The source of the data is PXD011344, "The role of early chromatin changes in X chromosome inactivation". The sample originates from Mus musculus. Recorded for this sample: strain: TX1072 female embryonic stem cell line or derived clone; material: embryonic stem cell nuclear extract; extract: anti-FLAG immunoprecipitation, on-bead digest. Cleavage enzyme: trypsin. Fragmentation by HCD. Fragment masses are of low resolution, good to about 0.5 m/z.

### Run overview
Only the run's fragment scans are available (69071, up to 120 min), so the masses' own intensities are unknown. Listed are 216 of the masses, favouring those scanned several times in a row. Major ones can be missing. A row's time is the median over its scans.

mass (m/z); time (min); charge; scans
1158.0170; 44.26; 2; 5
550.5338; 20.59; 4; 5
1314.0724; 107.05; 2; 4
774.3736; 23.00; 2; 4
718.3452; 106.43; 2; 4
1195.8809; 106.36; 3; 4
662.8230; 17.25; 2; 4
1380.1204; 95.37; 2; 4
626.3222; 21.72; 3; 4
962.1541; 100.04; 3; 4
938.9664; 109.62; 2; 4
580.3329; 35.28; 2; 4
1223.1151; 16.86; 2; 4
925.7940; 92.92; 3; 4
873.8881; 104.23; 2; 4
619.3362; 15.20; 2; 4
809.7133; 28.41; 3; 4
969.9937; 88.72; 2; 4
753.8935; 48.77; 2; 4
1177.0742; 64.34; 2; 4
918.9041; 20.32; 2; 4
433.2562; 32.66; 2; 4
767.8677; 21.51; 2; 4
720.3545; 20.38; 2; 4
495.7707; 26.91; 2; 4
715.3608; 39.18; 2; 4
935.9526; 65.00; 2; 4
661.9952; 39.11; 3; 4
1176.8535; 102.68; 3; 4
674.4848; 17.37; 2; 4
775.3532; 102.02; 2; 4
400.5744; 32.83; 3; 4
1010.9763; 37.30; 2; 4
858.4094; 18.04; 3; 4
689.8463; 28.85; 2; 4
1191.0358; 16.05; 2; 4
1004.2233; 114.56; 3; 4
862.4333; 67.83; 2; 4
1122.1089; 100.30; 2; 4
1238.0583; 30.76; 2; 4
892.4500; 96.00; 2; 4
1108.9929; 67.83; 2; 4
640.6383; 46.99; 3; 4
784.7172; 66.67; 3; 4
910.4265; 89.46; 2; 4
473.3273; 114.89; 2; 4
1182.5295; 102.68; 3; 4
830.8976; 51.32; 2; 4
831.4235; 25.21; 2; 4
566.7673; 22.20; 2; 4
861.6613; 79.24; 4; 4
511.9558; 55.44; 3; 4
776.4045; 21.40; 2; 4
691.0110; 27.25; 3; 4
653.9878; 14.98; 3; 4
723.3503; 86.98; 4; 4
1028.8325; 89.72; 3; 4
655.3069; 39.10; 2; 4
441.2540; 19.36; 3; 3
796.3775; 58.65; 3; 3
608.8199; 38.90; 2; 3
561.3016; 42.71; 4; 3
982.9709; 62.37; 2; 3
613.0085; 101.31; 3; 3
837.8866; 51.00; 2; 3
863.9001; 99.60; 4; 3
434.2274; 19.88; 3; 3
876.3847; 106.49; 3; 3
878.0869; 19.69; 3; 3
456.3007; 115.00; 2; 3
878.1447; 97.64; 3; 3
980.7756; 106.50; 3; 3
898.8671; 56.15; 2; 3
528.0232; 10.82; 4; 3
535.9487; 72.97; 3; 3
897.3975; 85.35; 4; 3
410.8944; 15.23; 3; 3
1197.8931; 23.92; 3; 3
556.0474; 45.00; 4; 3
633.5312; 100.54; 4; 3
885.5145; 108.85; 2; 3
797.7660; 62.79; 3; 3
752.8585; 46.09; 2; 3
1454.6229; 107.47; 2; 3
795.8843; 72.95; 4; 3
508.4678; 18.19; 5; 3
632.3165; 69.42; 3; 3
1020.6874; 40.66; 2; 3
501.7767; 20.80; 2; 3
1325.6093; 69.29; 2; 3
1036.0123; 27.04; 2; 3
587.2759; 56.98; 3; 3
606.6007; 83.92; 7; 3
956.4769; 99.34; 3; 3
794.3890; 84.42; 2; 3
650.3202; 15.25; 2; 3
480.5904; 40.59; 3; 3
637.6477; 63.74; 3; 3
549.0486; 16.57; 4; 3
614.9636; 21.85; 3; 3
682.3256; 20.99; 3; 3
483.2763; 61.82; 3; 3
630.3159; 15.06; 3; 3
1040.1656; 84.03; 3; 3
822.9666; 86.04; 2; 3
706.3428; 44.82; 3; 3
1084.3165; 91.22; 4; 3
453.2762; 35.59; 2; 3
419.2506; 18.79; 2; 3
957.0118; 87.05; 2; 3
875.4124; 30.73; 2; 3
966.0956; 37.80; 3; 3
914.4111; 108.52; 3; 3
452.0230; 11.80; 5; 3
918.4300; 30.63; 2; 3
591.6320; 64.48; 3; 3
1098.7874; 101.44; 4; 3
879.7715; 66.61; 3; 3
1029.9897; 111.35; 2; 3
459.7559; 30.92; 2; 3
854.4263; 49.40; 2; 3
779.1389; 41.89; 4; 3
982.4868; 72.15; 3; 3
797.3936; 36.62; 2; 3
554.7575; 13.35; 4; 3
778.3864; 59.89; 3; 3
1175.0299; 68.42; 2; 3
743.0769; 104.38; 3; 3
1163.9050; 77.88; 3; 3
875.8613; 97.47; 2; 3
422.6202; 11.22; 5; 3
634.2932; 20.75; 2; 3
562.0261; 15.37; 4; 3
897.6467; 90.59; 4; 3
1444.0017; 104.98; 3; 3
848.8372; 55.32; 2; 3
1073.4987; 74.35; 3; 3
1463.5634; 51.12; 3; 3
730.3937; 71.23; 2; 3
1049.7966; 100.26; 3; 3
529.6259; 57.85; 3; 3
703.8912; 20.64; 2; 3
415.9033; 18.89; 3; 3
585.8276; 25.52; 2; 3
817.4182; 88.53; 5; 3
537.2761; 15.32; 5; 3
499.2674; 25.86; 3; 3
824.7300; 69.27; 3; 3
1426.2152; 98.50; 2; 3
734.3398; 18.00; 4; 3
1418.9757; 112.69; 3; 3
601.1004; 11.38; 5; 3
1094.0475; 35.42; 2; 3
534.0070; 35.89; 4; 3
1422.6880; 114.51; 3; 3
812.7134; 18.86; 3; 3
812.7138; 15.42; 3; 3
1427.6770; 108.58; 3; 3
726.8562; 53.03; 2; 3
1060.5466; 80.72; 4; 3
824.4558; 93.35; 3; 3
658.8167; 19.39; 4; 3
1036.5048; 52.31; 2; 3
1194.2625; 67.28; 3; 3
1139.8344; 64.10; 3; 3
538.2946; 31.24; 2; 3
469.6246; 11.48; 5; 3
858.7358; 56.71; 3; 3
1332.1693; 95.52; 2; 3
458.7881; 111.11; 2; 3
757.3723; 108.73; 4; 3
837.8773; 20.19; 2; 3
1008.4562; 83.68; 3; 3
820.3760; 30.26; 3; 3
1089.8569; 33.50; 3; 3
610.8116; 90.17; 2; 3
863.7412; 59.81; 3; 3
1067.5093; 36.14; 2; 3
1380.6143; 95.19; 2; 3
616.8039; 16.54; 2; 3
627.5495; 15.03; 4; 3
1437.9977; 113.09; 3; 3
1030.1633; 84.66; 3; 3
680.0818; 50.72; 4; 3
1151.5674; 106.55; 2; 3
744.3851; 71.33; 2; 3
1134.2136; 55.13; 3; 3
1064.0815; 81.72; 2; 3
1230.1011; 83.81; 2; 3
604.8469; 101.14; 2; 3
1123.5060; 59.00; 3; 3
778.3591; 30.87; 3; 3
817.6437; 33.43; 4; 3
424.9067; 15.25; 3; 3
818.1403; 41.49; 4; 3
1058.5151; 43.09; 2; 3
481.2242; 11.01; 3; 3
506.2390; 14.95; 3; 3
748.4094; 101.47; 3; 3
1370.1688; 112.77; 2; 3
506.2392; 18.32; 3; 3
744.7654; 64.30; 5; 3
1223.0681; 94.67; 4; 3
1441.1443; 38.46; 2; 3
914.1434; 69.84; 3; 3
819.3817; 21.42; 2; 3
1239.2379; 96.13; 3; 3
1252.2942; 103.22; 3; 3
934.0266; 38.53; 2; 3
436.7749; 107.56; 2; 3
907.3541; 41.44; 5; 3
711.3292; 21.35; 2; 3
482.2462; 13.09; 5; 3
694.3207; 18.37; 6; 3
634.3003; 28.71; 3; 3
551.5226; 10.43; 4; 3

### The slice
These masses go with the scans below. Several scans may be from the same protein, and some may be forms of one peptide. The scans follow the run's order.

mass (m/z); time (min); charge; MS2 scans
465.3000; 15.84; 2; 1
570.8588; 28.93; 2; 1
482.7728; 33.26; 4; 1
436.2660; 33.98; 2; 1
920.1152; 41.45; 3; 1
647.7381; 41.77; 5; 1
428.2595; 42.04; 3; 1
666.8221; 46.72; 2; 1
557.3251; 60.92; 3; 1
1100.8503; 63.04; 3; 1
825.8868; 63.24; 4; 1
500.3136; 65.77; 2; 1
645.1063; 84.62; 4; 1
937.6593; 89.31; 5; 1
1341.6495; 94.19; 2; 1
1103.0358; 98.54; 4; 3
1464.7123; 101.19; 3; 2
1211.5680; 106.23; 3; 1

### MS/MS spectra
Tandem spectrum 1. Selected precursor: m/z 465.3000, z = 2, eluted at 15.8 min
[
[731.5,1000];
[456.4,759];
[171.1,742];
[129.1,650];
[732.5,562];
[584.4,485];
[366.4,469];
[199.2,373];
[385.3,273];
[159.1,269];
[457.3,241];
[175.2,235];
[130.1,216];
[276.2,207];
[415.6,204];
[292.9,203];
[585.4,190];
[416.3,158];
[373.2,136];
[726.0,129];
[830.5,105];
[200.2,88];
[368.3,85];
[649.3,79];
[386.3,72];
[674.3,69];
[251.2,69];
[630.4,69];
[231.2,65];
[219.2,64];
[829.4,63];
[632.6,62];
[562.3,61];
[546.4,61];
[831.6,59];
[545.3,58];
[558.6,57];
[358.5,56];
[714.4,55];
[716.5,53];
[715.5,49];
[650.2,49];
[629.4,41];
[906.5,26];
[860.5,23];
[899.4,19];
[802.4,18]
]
Peak assignments: a2+ 171.1, y1+ 175.2, b2+ 199.2, y5++ 292.9, y6++ 366.4, y3-NH3+ 368.3, y3+ 385.3, y3+ iso1 386.3, b5+ 545.3, y5+ 584.4, y5+ iso1 585.4, y6-NH3+ 714.4, y6+ 731.5, y6+ iso1 732.5, y7+ 830.5, y7+ iso1 831.6
Peptide matches:
1. VVFKAPIR | almost certain
Source protein: Coronin-2B (Coro2b, Q8BH44)

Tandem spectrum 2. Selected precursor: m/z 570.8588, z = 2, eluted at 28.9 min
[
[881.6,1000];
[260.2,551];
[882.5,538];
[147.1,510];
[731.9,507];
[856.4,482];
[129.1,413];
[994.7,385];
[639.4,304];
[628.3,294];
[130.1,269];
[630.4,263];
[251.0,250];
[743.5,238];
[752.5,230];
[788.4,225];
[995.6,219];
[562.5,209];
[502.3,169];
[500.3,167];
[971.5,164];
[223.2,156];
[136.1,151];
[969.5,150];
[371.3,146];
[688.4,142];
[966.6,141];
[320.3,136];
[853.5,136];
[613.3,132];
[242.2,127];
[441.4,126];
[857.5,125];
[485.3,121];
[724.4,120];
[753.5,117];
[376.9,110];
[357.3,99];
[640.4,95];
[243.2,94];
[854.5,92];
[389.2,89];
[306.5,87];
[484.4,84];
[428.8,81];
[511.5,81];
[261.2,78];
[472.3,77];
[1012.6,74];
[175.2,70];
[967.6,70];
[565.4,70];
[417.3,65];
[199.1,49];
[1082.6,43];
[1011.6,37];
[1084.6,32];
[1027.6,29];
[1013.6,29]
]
Peak assignments: y1-H2O+ 129.1, y1+ 147.1, y2-H2O+ or a2+ 242.2, y2+ 260.2, b5++ 320.3, y3-H2O+ 371.3, b6++ 376.9, y3+ 389.2, b7++ 441.4, y4-H2O+ 484.4, y4-NH3+ 485.3, y4+ 502.3, y5-NH3+ 613.3, y5+ 630.4, b5+ 639.4, b5+ iso1 640.4, y6+ 743.5, b6+ 752.5, b6+ iso1 753.5, y7-H2O+ or a7+ 853.5, b7+ 881.6, b7+ iso1 882.5, a8+ 966.6, b8+ 994.7, b8+ iso1 995.6, y8+ 1027.6
Peptide matches:
1. LRQLQLELK | almost certain
Source protein: Coronin-2B (Coro2b, Q8BH44)

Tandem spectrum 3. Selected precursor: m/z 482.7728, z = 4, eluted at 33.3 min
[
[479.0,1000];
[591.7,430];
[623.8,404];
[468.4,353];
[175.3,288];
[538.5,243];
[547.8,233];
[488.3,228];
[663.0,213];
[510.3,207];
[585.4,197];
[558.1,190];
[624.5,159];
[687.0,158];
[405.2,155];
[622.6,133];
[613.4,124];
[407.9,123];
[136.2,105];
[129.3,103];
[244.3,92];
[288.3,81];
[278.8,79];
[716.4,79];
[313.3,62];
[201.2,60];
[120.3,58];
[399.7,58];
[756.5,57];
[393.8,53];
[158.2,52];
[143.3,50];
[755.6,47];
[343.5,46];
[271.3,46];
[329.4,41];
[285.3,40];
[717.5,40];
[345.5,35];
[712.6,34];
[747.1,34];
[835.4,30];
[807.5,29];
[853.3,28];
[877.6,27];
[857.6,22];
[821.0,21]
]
Peak assignments: a1+ 129.3, y1-NH3+ 158.2, y1+ 175.3, y2-NH3+ 271.3, b5++ 278.8, a3+ 285.3, y2+ 288.3, b3+ 313.3, b6++ 343.5, b10+++ 405.2, b7++ 407.9, y4+ 488.3, b14+++ 547.8, y9++ 558.1, b15+++ or y15-H2O+++ 585.4, y15+++ 591.7, y10-H2O++ 613.4, y10++ 622.6, y11++ 687.0, y6+ 716.4, y6+ iso1 717.5, b13-H2O++ 755.6, b14++ 821.0
Peptide matches:
1. RGVSREEIEREVSILR | almost certain
Source protein: Death-associated protein kinase 3 (Dapk3, O54784)

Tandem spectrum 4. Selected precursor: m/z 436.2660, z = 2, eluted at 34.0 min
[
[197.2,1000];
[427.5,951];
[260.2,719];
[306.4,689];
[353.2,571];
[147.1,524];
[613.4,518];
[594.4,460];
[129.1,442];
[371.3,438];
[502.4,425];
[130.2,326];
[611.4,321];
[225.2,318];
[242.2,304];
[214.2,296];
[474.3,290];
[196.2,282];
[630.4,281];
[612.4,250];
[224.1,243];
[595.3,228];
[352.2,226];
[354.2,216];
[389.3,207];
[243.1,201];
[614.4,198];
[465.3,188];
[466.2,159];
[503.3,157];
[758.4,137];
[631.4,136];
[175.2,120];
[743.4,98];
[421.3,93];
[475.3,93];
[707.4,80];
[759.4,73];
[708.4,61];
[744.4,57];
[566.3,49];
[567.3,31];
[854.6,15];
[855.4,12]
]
Relative to scan 2, the neutral mass is about 269.19 Da lighter. Recurring here: that scan's y1+, y2+, y3+, y4+, y5+ and y6+.
Peak assignments: y1-H2O+ 129.1, y1+ 147.1, a2+ 214.2, b2-H2O+ 224.1, b2-NH3+ 225.2, b2+ 242.2, y2+ 260.2, b3-H2O+ 352.2, b3-NH3+ 353.2, y3-H2O+ 371.3, y3+ 389.3, p-H2O++ 427.5, b4-H2O+ 465.3, y4+ 502.4, y4+ iso1 503.3, b5-H2O+ 594.4, y5+ 630.4, y5+ iso1 631.4, b6-H2O+ 707.4, y6+ 743.4, y6+ iso1 744.4
Peptide matches:
1. QLQLELK | almost certain
Source protein: Coronin-2B (Coro2b, Q8BH44)

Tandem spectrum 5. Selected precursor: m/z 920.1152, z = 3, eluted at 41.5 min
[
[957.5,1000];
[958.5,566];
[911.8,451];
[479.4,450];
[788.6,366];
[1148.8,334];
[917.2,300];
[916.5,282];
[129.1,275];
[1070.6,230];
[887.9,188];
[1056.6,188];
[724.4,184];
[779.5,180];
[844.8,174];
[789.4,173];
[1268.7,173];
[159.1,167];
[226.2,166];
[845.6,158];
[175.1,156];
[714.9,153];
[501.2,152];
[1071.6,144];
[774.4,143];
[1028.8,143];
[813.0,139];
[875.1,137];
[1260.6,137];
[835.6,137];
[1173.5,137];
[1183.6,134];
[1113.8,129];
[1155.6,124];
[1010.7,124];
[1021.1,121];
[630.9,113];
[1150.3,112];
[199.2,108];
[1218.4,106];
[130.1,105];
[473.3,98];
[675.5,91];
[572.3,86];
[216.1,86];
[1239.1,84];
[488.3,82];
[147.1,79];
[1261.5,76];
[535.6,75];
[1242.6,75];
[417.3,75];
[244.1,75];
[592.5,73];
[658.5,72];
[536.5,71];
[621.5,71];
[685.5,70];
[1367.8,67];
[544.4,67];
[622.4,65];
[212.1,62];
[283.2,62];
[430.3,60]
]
Peak assignments: immonium W 159.1, y1+ 175.1, a2+ 216.1, b2-H2O+ 226.2, b2+ 244.1, y3+ 417.3, a4+ 473.3, y8++ 479.4, b4+ 501.2, y10++ 592.5, b12++ 630.9, y5-NH3+ 658.5, y5+ 675.5, b13-H2O++ 714.9, b14-H2O++ 779.5, b14++ 788.6, b15++ 844.8, y8+ 957.5, y8+ iso1 958.5, y9+ 1070.6, y9+ iso1 1071.6, b11-H2O+ 1155.6, b11+ 1173.5, y10+ 1183.6, b12-H2O+ 1242.6, b12+ 1260.6, b12+ iso1 1261.5
Peptide matches:
1. SREQPQSSSGESWELLPGKEELER | almost certain
Source protein: E3 ubiquitin-protein ligase Praja-1 (Pja1, O55176)

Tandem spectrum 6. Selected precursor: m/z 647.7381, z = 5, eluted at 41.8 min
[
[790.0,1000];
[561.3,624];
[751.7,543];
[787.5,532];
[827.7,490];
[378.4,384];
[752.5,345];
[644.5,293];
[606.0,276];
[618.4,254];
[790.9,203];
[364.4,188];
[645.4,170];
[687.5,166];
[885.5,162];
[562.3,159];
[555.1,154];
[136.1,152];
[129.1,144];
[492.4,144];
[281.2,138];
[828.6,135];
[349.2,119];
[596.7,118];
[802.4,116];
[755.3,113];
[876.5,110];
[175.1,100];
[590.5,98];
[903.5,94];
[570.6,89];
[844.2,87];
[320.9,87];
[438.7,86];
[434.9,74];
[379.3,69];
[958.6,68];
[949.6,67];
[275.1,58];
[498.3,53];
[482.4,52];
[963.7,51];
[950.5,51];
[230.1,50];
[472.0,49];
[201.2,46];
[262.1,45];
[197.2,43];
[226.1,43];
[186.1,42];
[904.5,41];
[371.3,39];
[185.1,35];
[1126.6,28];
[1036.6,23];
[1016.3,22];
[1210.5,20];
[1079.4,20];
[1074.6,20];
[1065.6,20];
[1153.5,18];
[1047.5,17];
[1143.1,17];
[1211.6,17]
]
Peak assignments: a1+ 129.1, immonium Y 136.1, y1+ 175.1, b2-NH3+ 197.2, b5++ 281.2, y5++ 320.9, y3+ 371.3, b7++ or y6++ 378.4, b8++ 434.9, b9++ 492.4, b5+ 561.3, b5+ iso1 562.3, b6+ 618.4, p-H2O^5 644.5, y21+++ 751.7, b7+ or y6+ 755.3, y22+++ 790.0, y23+++ or b24+++ 827.7, y21++ 1126.6
Peptide matches:
1. RGLAYGHIDTVVARDSEEEGAGPVDRLPVR | highly likely
Source protein: E3 ubiquitin-protein ligase Praja-1 (Pja1, O55176)

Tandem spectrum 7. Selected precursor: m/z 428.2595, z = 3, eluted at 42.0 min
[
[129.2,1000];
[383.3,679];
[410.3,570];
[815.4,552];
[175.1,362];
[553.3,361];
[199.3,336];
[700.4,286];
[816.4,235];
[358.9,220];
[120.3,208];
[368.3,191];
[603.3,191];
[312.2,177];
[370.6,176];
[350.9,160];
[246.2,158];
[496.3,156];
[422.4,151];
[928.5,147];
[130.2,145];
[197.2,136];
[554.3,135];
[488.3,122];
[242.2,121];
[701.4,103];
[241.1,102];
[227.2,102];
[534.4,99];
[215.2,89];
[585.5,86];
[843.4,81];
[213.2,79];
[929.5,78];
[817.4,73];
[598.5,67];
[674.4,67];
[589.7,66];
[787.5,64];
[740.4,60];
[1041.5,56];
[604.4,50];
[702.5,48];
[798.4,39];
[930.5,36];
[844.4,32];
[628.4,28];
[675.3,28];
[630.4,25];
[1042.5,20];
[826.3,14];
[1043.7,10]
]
Peak assignments: immonium F 120.3, y1+ 175.1, b2+ 242.2, y2+ 312.2, y6++ 350.9, b10+++ 370.6, y3+ 383.3, p-H2O+++ 422.4, y4+ 496.3, y5+ 553.3, y5+ iso1 554.3, y10++ 585.5, y6+ 700.4, y6+ iso1 701.4, b7+ 787.5, y7-NH3+ 798.4, y7+ 815.4, y7+ iso1 816.4, y8+ 928.5, y8+ iso1 929.5, y9+ 1041.5, y9+ iso1 1042.5
Peptide matches:
1. IKLIDFGIAHR | almost certain
Source protein: Death-associated protein kinase 3 (Dapk3, O54784)

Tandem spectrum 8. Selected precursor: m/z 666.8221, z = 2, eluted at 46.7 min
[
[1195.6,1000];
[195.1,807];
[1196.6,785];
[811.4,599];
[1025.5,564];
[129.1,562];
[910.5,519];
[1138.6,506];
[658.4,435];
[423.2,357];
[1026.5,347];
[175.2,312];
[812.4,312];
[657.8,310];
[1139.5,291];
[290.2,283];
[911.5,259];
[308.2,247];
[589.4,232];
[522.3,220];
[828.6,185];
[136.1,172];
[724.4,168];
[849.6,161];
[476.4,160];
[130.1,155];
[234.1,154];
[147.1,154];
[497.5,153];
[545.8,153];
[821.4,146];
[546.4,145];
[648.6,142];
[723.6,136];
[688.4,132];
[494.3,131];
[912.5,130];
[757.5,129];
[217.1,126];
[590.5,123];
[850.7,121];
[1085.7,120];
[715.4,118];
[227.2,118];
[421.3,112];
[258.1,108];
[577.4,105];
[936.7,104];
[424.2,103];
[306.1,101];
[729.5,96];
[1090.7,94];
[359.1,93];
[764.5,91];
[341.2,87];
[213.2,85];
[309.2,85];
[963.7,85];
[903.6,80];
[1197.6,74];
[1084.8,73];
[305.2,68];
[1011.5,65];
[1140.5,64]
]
Peak assignments: y1+ 175.2, b2+ 195.1, b3-H2O+ 290.2, y2-NH3+ 305.2, b3+ 308.2, y3+ 421.3, b4+ 423.2, b4+ iso1 424.2, a5+ 494.3, b5+ 522.3, p-H2O++ 657.8, y6+ 724.4, y7+ 811.4, y7+ iso1 812.4, y8+ 910.5, y8+ iso1 911.5, b10+ 1011.5, y9+ 1025.5, y9+ iso1 1026.5, y10+ 1138.6, y10+ iso1 1139.5, y11+ 1195.6, y11+ iso1 1196.6
Peptide matches:
1. HGLDVSACEVFR | almost certain
Source protein: Coronin-2B (Coro2b, Q8BH44)

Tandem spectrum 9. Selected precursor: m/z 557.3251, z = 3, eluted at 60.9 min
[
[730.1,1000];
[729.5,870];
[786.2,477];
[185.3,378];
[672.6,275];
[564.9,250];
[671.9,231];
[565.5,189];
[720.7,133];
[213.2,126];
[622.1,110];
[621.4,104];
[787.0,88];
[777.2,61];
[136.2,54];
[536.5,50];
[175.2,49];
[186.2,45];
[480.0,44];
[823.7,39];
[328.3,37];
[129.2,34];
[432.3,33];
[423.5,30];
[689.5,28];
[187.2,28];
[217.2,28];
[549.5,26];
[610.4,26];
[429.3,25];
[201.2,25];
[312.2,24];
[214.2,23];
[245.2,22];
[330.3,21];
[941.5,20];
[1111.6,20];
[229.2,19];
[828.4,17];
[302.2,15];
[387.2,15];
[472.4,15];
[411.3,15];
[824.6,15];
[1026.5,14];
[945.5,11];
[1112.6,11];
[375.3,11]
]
Peak assignments: y1+ 175.2, a2+ 185.3, b2+ 213.2, y2-NH3+ 245.2, b3+ 328.3, y7++ 423.5, b4+ 429.3, y4+ 432.3, y8++ 480.0, y9++ 536.5, y10++ 564.9, y11++ 621.4, y12++ 671.9, y6+ 689.5, y13-H2O++ 720.7, y13++ 729.5, y14-H2O++ 777.2, y14++ 786.2, y8-NH3+ 941.5
Peptide matches:
1. VLDTLGLLRQEAVSR | almost certain
Source protein: Solute carrier family 4 (anion exchanger), member 1, adaptor protein (Slc4a1ap, E9PX68)

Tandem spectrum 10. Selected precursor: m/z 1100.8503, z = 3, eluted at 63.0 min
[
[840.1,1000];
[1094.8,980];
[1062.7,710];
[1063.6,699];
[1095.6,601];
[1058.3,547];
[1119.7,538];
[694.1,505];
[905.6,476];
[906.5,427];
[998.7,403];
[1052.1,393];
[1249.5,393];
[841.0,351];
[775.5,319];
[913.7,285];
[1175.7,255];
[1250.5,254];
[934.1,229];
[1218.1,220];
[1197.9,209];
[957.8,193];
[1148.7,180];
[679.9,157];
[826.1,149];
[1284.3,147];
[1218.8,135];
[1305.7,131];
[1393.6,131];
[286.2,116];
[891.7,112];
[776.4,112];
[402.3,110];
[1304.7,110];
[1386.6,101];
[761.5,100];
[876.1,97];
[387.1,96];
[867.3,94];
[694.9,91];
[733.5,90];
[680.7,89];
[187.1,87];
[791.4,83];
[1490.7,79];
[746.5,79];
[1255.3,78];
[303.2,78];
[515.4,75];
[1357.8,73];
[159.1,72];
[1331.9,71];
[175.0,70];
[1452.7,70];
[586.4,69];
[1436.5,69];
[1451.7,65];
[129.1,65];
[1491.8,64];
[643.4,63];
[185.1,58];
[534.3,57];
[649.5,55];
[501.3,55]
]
Peak assignments: y1-H2O+ 129.1, y2-NH3+ 286.2, y2+ 303.2, y3+ 402.3, y4+ 515.4, y5+ 586.4, y6+ 733.5, y16++ 876.1, b14++ or b23+++ 905.6, y17++ 957.8, b16++ 998.7, y10+ 1062.7, p-H2O+++ 1094.8, b18++ 1119.7, b19++ 1148.7, y11+ 1175.7, y21++ 1197.9, y22++ 1255.3, b22++ 1284.3, y12+ 1304.7, b24++ 1393.6, y25-H2O++ 1452.7
Peptide matches:
1. (carb)-STFRQEDVEDHYEMGEELGSGQFAIVRK | less likely
Source protein: Death-associated protein kinase 3 (Dapk3, O54784), if the peptide is right

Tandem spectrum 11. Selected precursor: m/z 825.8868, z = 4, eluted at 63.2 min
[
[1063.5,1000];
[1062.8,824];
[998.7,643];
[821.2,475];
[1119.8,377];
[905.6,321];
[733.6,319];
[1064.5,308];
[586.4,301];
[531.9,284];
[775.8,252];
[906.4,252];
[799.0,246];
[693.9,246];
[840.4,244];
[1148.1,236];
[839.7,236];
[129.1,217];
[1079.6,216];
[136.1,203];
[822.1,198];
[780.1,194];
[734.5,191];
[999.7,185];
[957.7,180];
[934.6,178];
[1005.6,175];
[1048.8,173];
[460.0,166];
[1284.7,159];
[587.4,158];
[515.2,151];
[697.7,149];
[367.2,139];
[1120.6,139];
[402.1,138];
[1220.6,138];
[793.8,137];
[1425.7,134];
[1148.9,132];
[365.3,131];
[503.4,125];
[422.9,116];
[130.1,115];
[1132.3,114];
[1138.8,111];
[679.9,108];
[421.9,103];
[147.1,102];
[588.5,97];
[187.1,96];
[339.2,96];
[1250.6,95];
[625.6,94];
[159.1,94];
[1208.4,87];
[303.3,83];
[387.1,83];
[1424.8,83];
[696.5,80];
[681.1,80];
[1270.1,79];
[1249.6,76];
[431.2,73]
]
Peak assignments: y1-H2O+ 129.1, immonium Y 136.1, y1+ 147.1, y2+ 303.3, y7++ 431.2, y8++ 460.0, y9++ 503.4, y4+ 515.2, y10++ 531.9, y5+ 586.4, y6+ 733.6, y6+ iso1 734.5, y21+++ 799.0, b13++ 840.4, b14++ or b23+++ 905.6, b15++ 934.6, y17++ 957.7, b16++ 998.7, y9+ 1005.6, y10+ 1062.8, b17++ 1063.5, b18++ 1119.8, y20++ 1148.1, b21++ 1220.6, b10+ 1250.6, b22++ 1284.7
Peptide matches:
1. (carb)-STFRQEDVEDHYEMGEELGSGQFAIVRK | more likely than not
Source protein: Death-associated protein kinase 3 (Dapk3, O54784), if the peptide is right

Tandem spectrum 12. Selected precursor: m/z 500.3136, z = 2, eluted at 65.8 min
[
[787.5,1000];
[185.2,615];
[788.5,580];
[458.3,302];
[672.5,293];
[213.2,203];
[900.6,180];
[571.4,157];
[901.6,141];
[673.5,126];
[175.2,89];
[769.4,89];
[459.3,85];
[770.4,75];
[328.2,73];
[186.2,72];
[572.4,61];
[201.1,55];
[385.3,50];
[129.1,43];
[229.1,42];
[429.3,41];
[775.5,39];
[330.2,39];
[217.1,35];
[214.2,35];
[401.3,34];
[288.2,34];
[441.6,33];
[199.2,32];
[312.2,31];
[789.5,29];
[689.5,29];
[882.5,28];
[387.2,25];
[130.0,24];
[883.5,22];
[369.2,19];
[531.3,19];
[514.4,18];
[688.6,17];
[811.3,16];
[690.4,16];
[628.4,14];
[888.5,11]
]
Compared with scan 9, this peptide measures about 670.34 Da lighter. Recurring here: that scan's b2+, b3+, b4+ and y1+.
Peak assignments: y1+ 175.2, a2+ 185.2, b2+ 213.2, y2+ 288.2, b3+ 328.2, y3+ 401.3, b4+ 429.3, y4+ 458.3, y4+ iso1 459.3, y5+ 571.4, y5+ iso1 572.4, y6+ 672.5, y6+ iso1 673.5, y7-H2O+ 769.4, y7+ 787.5, y7+ iso1 788.5, y8-H2O+ 882.5, y8+ 900.6
Peptide matches:
1. VLDTLGLLR | almost certain
Source protein: Solute carrier family 4 (anion exchanger), member 1, adaptor protein (Slc4a1ap, E9PX68)

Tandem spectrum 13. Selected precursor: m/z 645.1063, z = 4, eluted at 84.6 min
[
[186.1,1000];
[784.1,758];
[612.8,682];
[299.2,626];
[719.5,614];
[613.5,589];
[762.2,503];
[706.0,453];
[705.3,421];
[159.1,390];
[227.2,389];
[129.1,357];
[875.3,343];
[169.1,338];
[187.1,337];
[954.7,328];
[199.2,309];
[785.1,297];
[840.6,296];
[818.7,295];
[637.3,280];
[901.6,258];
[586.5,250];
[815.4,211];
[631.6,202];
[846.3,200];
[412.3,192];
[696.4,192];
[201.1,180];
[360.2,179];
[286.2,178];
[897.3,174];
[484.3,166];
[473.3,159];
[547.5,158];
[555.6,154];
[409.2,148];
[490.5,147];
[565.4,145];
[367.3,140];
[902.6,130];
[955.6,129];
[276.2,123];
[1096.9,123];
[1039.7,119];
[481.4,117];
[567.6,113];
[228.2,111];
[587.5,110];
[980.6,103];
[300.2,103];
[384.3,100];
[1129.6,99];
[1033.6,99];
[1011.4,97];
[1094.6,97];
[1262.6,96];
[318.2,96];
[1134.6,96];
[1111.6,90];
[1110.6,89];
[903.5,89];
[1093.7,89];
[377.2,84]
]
Peak assignments: a2+ 159.1, b2-H2O+ 169.1, y3++ 201.1, b3+ 286.2, b4-H2O+ 367.3, y3-NH3+ 384.3, y10++ 612.8, y12++ 719.5, y13++ 784.1, y14++ 840.6, y15++ 897.3, y16++ 954.7, y17++ or b10+ 1011.4, y18++ 1039.7, y9-NH3+ 1110.6
Peptide matches:
1. SVVVN(deam)GIDLLENVPPRTENELLR | more likely than not
2. SVVVNGIDLLENVPPRTENELLR as its M+1 isotope | less likely
The 1 Da shift has two readings: isotope or deamidation.
Source protein: Coronin-2B (Coro2b, Q8BH44)

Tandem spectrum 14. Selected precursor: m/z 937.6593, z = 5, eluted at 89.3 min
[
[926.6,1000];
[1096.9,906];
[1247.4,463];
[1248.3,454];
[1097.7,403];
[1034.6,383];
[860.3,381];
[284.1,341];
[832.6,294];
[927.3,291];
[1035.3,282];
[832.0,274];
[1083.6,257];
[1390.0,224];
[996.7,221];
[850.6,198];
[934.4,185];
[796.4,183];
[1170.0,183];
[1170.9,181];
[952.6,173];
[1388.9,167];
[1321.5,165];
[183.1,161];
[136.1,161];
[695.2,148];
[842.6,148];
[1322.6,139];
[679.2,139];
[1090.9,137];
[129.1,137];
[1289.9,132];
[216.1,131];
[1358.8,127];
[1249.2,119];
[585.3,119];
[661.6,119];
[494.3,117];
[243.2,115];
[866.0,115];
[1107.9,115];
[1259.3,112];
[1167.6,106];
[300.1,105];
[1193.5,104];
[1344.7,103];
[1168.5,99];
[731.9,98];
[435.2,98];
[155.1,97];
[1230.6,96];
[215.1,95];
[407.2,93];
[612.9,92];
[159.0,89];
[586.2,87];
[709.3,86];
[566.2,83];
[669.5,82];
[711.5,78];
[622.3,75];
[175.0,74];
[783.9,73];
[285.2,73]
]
Peak assignments: no assignments
Peptide matches: unassigned

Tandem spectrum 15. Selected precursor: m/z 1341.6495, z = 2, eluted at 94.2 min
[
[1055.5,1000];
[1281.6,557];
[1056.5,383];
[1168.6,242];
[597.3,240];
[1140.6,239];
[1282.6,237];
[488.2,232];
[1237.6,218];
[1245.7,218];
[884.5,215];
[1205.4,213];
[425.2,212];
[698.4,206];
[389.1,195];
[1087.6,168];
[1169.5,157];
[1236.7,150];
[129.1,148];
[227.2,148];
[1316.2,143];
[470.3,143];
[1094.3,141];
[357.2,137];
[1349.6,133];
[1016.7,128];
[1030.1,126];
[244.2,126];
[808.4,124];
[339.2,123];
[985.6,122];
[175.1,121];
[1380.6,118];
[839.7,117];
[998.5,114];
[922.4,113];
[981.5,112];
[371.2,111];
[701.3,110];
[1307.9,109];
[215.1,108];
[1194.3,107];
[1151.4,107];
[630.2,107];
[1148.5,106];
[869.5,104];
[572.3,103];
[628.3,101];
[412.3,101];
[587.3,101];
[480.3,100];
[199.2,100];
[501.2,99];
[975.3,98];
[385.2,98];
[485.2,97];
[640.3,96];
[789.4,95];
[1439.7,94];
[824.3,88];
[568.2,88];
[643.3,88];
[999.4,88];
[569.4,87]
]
Peak assignments: y1+ 175.1, b2+ 199.2, y2-H2O+ 244.2, b4-H2O+ 339.2, b4+ 357.2, y3+ 425.2, b5-H2O+ 470.3, b5+ 488.2, b6+ 587.3, y5+ 597.3, y6+ 698.4, b7+ 701.3, y7+ or b9-NH3+ 884.5, y8+ or b10-H2O+ 998.5, y9+ 1055.5, y9+ iso1 1056.5, y10+ 1168.6, y10+ iso1 1169.5, b12+ 1245.7, y11+ 1281.6, y11+ iso1 1282.6, y12+ 1380.6
Peptide matches:
1. VVSAMVNSLDDNGVLIGNWTGDYSR | almost certain
Source protein: Protein-glutamine gamma-glutamyltransferase K (Tgm1, Q9JLF6)

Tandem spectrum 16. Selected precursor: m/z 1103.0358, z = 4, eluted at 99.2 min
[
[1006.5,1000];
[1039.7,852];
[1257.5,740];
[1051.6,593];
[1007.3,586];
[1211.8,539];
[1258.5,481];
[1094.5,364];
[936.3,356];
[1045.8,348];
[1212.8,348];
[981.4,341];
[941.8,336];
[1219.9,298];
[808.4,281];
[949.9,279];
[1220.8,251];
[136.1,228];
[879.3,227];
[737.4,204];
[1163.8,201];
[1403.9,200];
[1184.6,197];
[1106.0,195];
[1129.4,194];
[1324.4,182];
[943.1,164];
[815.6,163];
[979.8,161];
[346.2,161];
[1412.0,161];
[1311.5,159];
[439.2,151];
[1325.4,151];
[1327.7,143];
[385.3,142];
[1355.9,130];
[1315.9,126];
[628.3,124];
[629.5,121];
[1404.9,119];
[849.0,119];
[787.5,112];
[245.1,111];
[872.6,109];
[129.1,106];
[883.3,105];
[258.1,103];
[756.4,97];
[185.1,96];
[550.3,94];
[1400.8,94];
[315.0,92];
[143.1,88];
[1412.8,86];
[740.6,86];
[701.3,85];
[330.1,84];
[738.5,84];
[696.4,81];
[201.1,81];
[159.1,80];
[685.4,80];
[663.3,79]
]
Peak assignments: a1+ or y1-H2O+ 129.1, immonium Y 136.1, immonium W 159.1, y12-H2O++ 663.3, b6+ 737.4, b6+ iso1 738.5, y7+ 787.5, y22+++ 808.4, y26+++ 936.3, b8+ 981.4, y29+++ 1051.6, b9+ 1094.5, y22++ 1211.8, b10+ 1257.5, b10+ iso1 1258.5, y26++ 1403.9
Peptide matches:
1. RSDSYQEDIYPM(ox)TPGTEPALTPDEWLGGINRDPVLMSLK as its M+1 isotope | more likely than not
2. RSDSYQEDIYPM(ox)TPGTEPALTPDEWLGGIN(deam)RDPVLMSLK | less likely
The 1 Da shift has two readings: isotope or deamidation.
Source protein: Coronin-2B (Coro2b, Q8BH44), if the peptide is right

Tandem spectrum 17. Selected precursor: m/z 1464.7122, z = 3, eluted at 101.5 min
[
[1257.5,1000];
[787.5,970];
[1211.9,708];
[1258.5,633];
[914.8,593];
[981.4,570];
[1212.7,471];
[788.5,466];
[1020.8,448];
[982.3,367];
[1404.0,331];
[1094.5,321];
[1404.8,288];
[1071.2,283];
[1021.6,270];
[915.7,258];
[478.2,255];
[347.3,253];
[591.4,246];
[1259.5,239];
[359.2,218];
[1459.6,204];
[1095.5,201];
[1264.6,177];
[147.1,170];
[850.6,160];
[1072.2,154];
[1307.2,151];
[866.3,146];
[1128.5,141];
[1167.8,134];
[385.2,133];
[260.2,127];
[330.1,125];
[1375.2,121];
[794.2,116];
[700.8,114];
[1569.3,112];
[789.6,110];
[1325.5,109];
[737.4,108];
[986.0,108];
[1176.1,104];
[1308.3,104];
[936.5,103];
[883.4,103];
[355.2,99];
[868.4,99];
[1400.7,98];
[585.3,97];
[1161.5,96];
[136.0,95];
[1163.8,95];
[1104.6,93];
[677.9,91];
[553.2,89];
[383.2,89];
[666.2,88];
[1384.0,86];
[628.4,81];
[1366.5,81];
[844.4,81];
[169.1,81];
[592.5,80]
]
Peak assignments: immonium Y 136.0, y1+ 147.1, y2+ 260.2, y3+ 347.3, b3+ 359.2, y4+ 478.2, y5+ 591.4, y5+ iso1 592.5, b11++ 677.9, b6+ 737.4, y7+ 787.5, y7+ iso1 788.5, b13++ 794.2, b7+ 866.3, y16++ 914.8, y26+++ 936.5, b8+ 981.4, b8+ iso1 982.3, b17++ 986.0, y18++ 1020.8, y19++ 1071.2, b9+ 1094.5, b9+ iso1 1095.5, y22++ 1211.9, b10+ 1257.5, b10+ iso1 1258.5, y37+++ 1384.0, y26++ 1404.0
Peptide matches:
1. RSDSYQEDIYPMTPGTEPALTPDEWLGGINRDPVLMSLK | almost certain
Source protein: Coronin-2B (Coro2b, Q8BH44)

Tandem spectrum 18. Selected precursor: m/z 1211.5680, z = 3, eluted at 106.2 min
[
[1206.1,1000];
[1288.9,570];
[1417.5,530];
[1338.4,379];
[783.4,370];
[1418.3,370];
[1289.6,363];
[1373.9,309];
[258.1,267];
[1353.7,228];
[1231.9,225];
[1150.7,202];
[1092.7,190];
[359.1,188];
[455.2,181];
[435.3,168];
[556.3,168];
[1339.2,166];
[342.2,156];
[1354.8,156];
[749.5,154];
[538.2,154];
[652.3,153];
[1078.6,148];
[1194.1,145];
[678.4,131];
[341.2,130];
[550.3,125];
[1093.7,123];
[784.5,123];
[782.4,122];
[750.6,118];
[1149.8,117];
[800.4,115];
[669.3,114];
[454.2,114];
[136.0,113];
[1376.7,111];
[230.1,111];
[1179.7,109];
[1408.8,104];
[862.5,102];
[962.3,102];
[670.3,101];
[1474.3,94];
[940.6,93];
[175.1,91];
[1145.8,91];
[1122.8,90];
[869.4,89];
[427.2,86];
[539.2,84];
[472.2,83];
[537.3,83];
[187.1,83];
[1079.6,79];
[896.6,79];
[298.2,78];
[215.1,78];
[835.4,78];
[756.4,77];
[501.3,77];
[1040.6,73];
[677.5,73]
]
Peak assignments: immonium Y 136.0, y1+ 175.1, a2+ 230.1, b2+ 258.1, b3-H2O+ 341.2, b3-NH3+ 342.2, b3+ 359.1, y3+ 435.3, b4-H2O+ 454.2, b4-NH3+ 455.2, b4+ 472.2, y4+ 550.3, b5-NH3+ 556.3, b6-H2O+ 669.3, y12++ 677.5, y5+ 678.4, y6+ 749.5, b7-H2O+ 782.4, b7-NH3+ 783.4, b7-NH3+ iso1 784.5, b7+ 800.4, y7+ 862.5, b8-H2O+ 869.4, b10-NH3+ 1040.6, y9+ 1078.6, y9+ iso1 1079.6, y18++ 1092.7, y10+ 1179.7, y20++ 1231.9, y21++ 1288.9, y22++ 1338.4, y12+ 1353.7, y12+ iso1 1354.8, y23++ 1373.9, y24++ 1417.5
Peptide matches:
1. QETLTNISAVNYDFDEEYFSSTSELAKDFIR | almost certain
Source protein: Death-associated protein kinase 3 (Dapk3, O54784)

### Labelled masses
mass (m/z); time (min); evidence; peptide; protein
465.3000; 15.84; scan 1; VVFKAPIR; Coro2b
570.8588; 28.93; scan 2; LRQLQLELK; Coro2b
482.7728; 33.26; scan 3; RGVSREEIEREVSILR; Dapk3
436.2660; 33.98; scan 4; QLQLELK; Coro2b
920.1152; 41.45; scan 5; SREQPQSSSGESWELLPGKEELER; Pja1
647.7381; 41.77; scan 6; RGLAYGHIDTVVARDSEEEGAGPVDRLPVR; Pja1
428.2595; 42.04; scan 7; IKLIDFGIAHR; Dapk3
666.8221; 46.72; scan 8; HGLDVSACEVFR; Coro2b
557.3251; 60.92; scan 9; VLDTLGLLRQEAVSR; Slc4a1ap
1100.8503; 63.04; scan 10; (carb)-STFRQEDVEDHYEMGEELGSGQFAIVRK (only a guess); Dapk3, if the peptide is right
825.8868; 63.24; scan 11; (carb)-STFRQEDVEDHYEMGEELGSGQFAIVRK (uncertain); Dapk3, if the peptide is right
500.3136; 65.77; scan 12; VLDTLGLLR; Slc4a1ap
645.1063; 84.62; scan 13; SVVVN(deam)GIDLLENVPPRTENELLR (uncertain); Coro2b
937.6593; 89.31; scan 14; unknown; -
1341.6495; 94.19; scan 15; VVSAMVNSLDDNGVLIGNWTGDYSR; Tgm1
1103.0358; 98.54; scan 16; RSDSYQEDIYPM(ox)TPGTEPALTPDEWLGGINRDPVLMSLK as its M+1 isotope (uncertain); Coro2b, if the peptide is right
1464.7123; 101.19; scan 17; RSDSYQEDIYPMTPGTEPALTPDEWLGGINRDPVLMSLK; Coro2b
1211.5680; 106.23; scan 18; QETLTNISAVNYDFDEEYFSSTSELAKDFIR; Dapk3

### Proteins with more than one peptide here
- Scans 1, 2, 4, 8, 13 and 17: 6 peptides of Coronin-2B (Coro2b, Q8BH44). These scans cover residues 328-339, 360-398, 407-414, 418-440 and 463-471 of its 480 residues. Scan 16 may belong here too.
- Scans 3, 7 and 18: 3 peptides of Death-associated protein kinase 3 (Dapk3, O54784). These scans cover residues 54-69, 157-167 and 223-253 of its 448 residues. Scans 10 and 11 may belong here too.
- Scans 5 and 6: 2 peptides of E3 ubiquitin-protein ligase Praja-1 (Pja1, O55176). These scans cover residues 73-102 and 333-356 of its 578 residues.
- Scans 9 and 12: 2 peptides of Solute carrier family 4 (anion exchanger), member 1, adaptor protein (Slc4a1ap, E9PX68). These scans cover residues 383-397 of its 744 residues.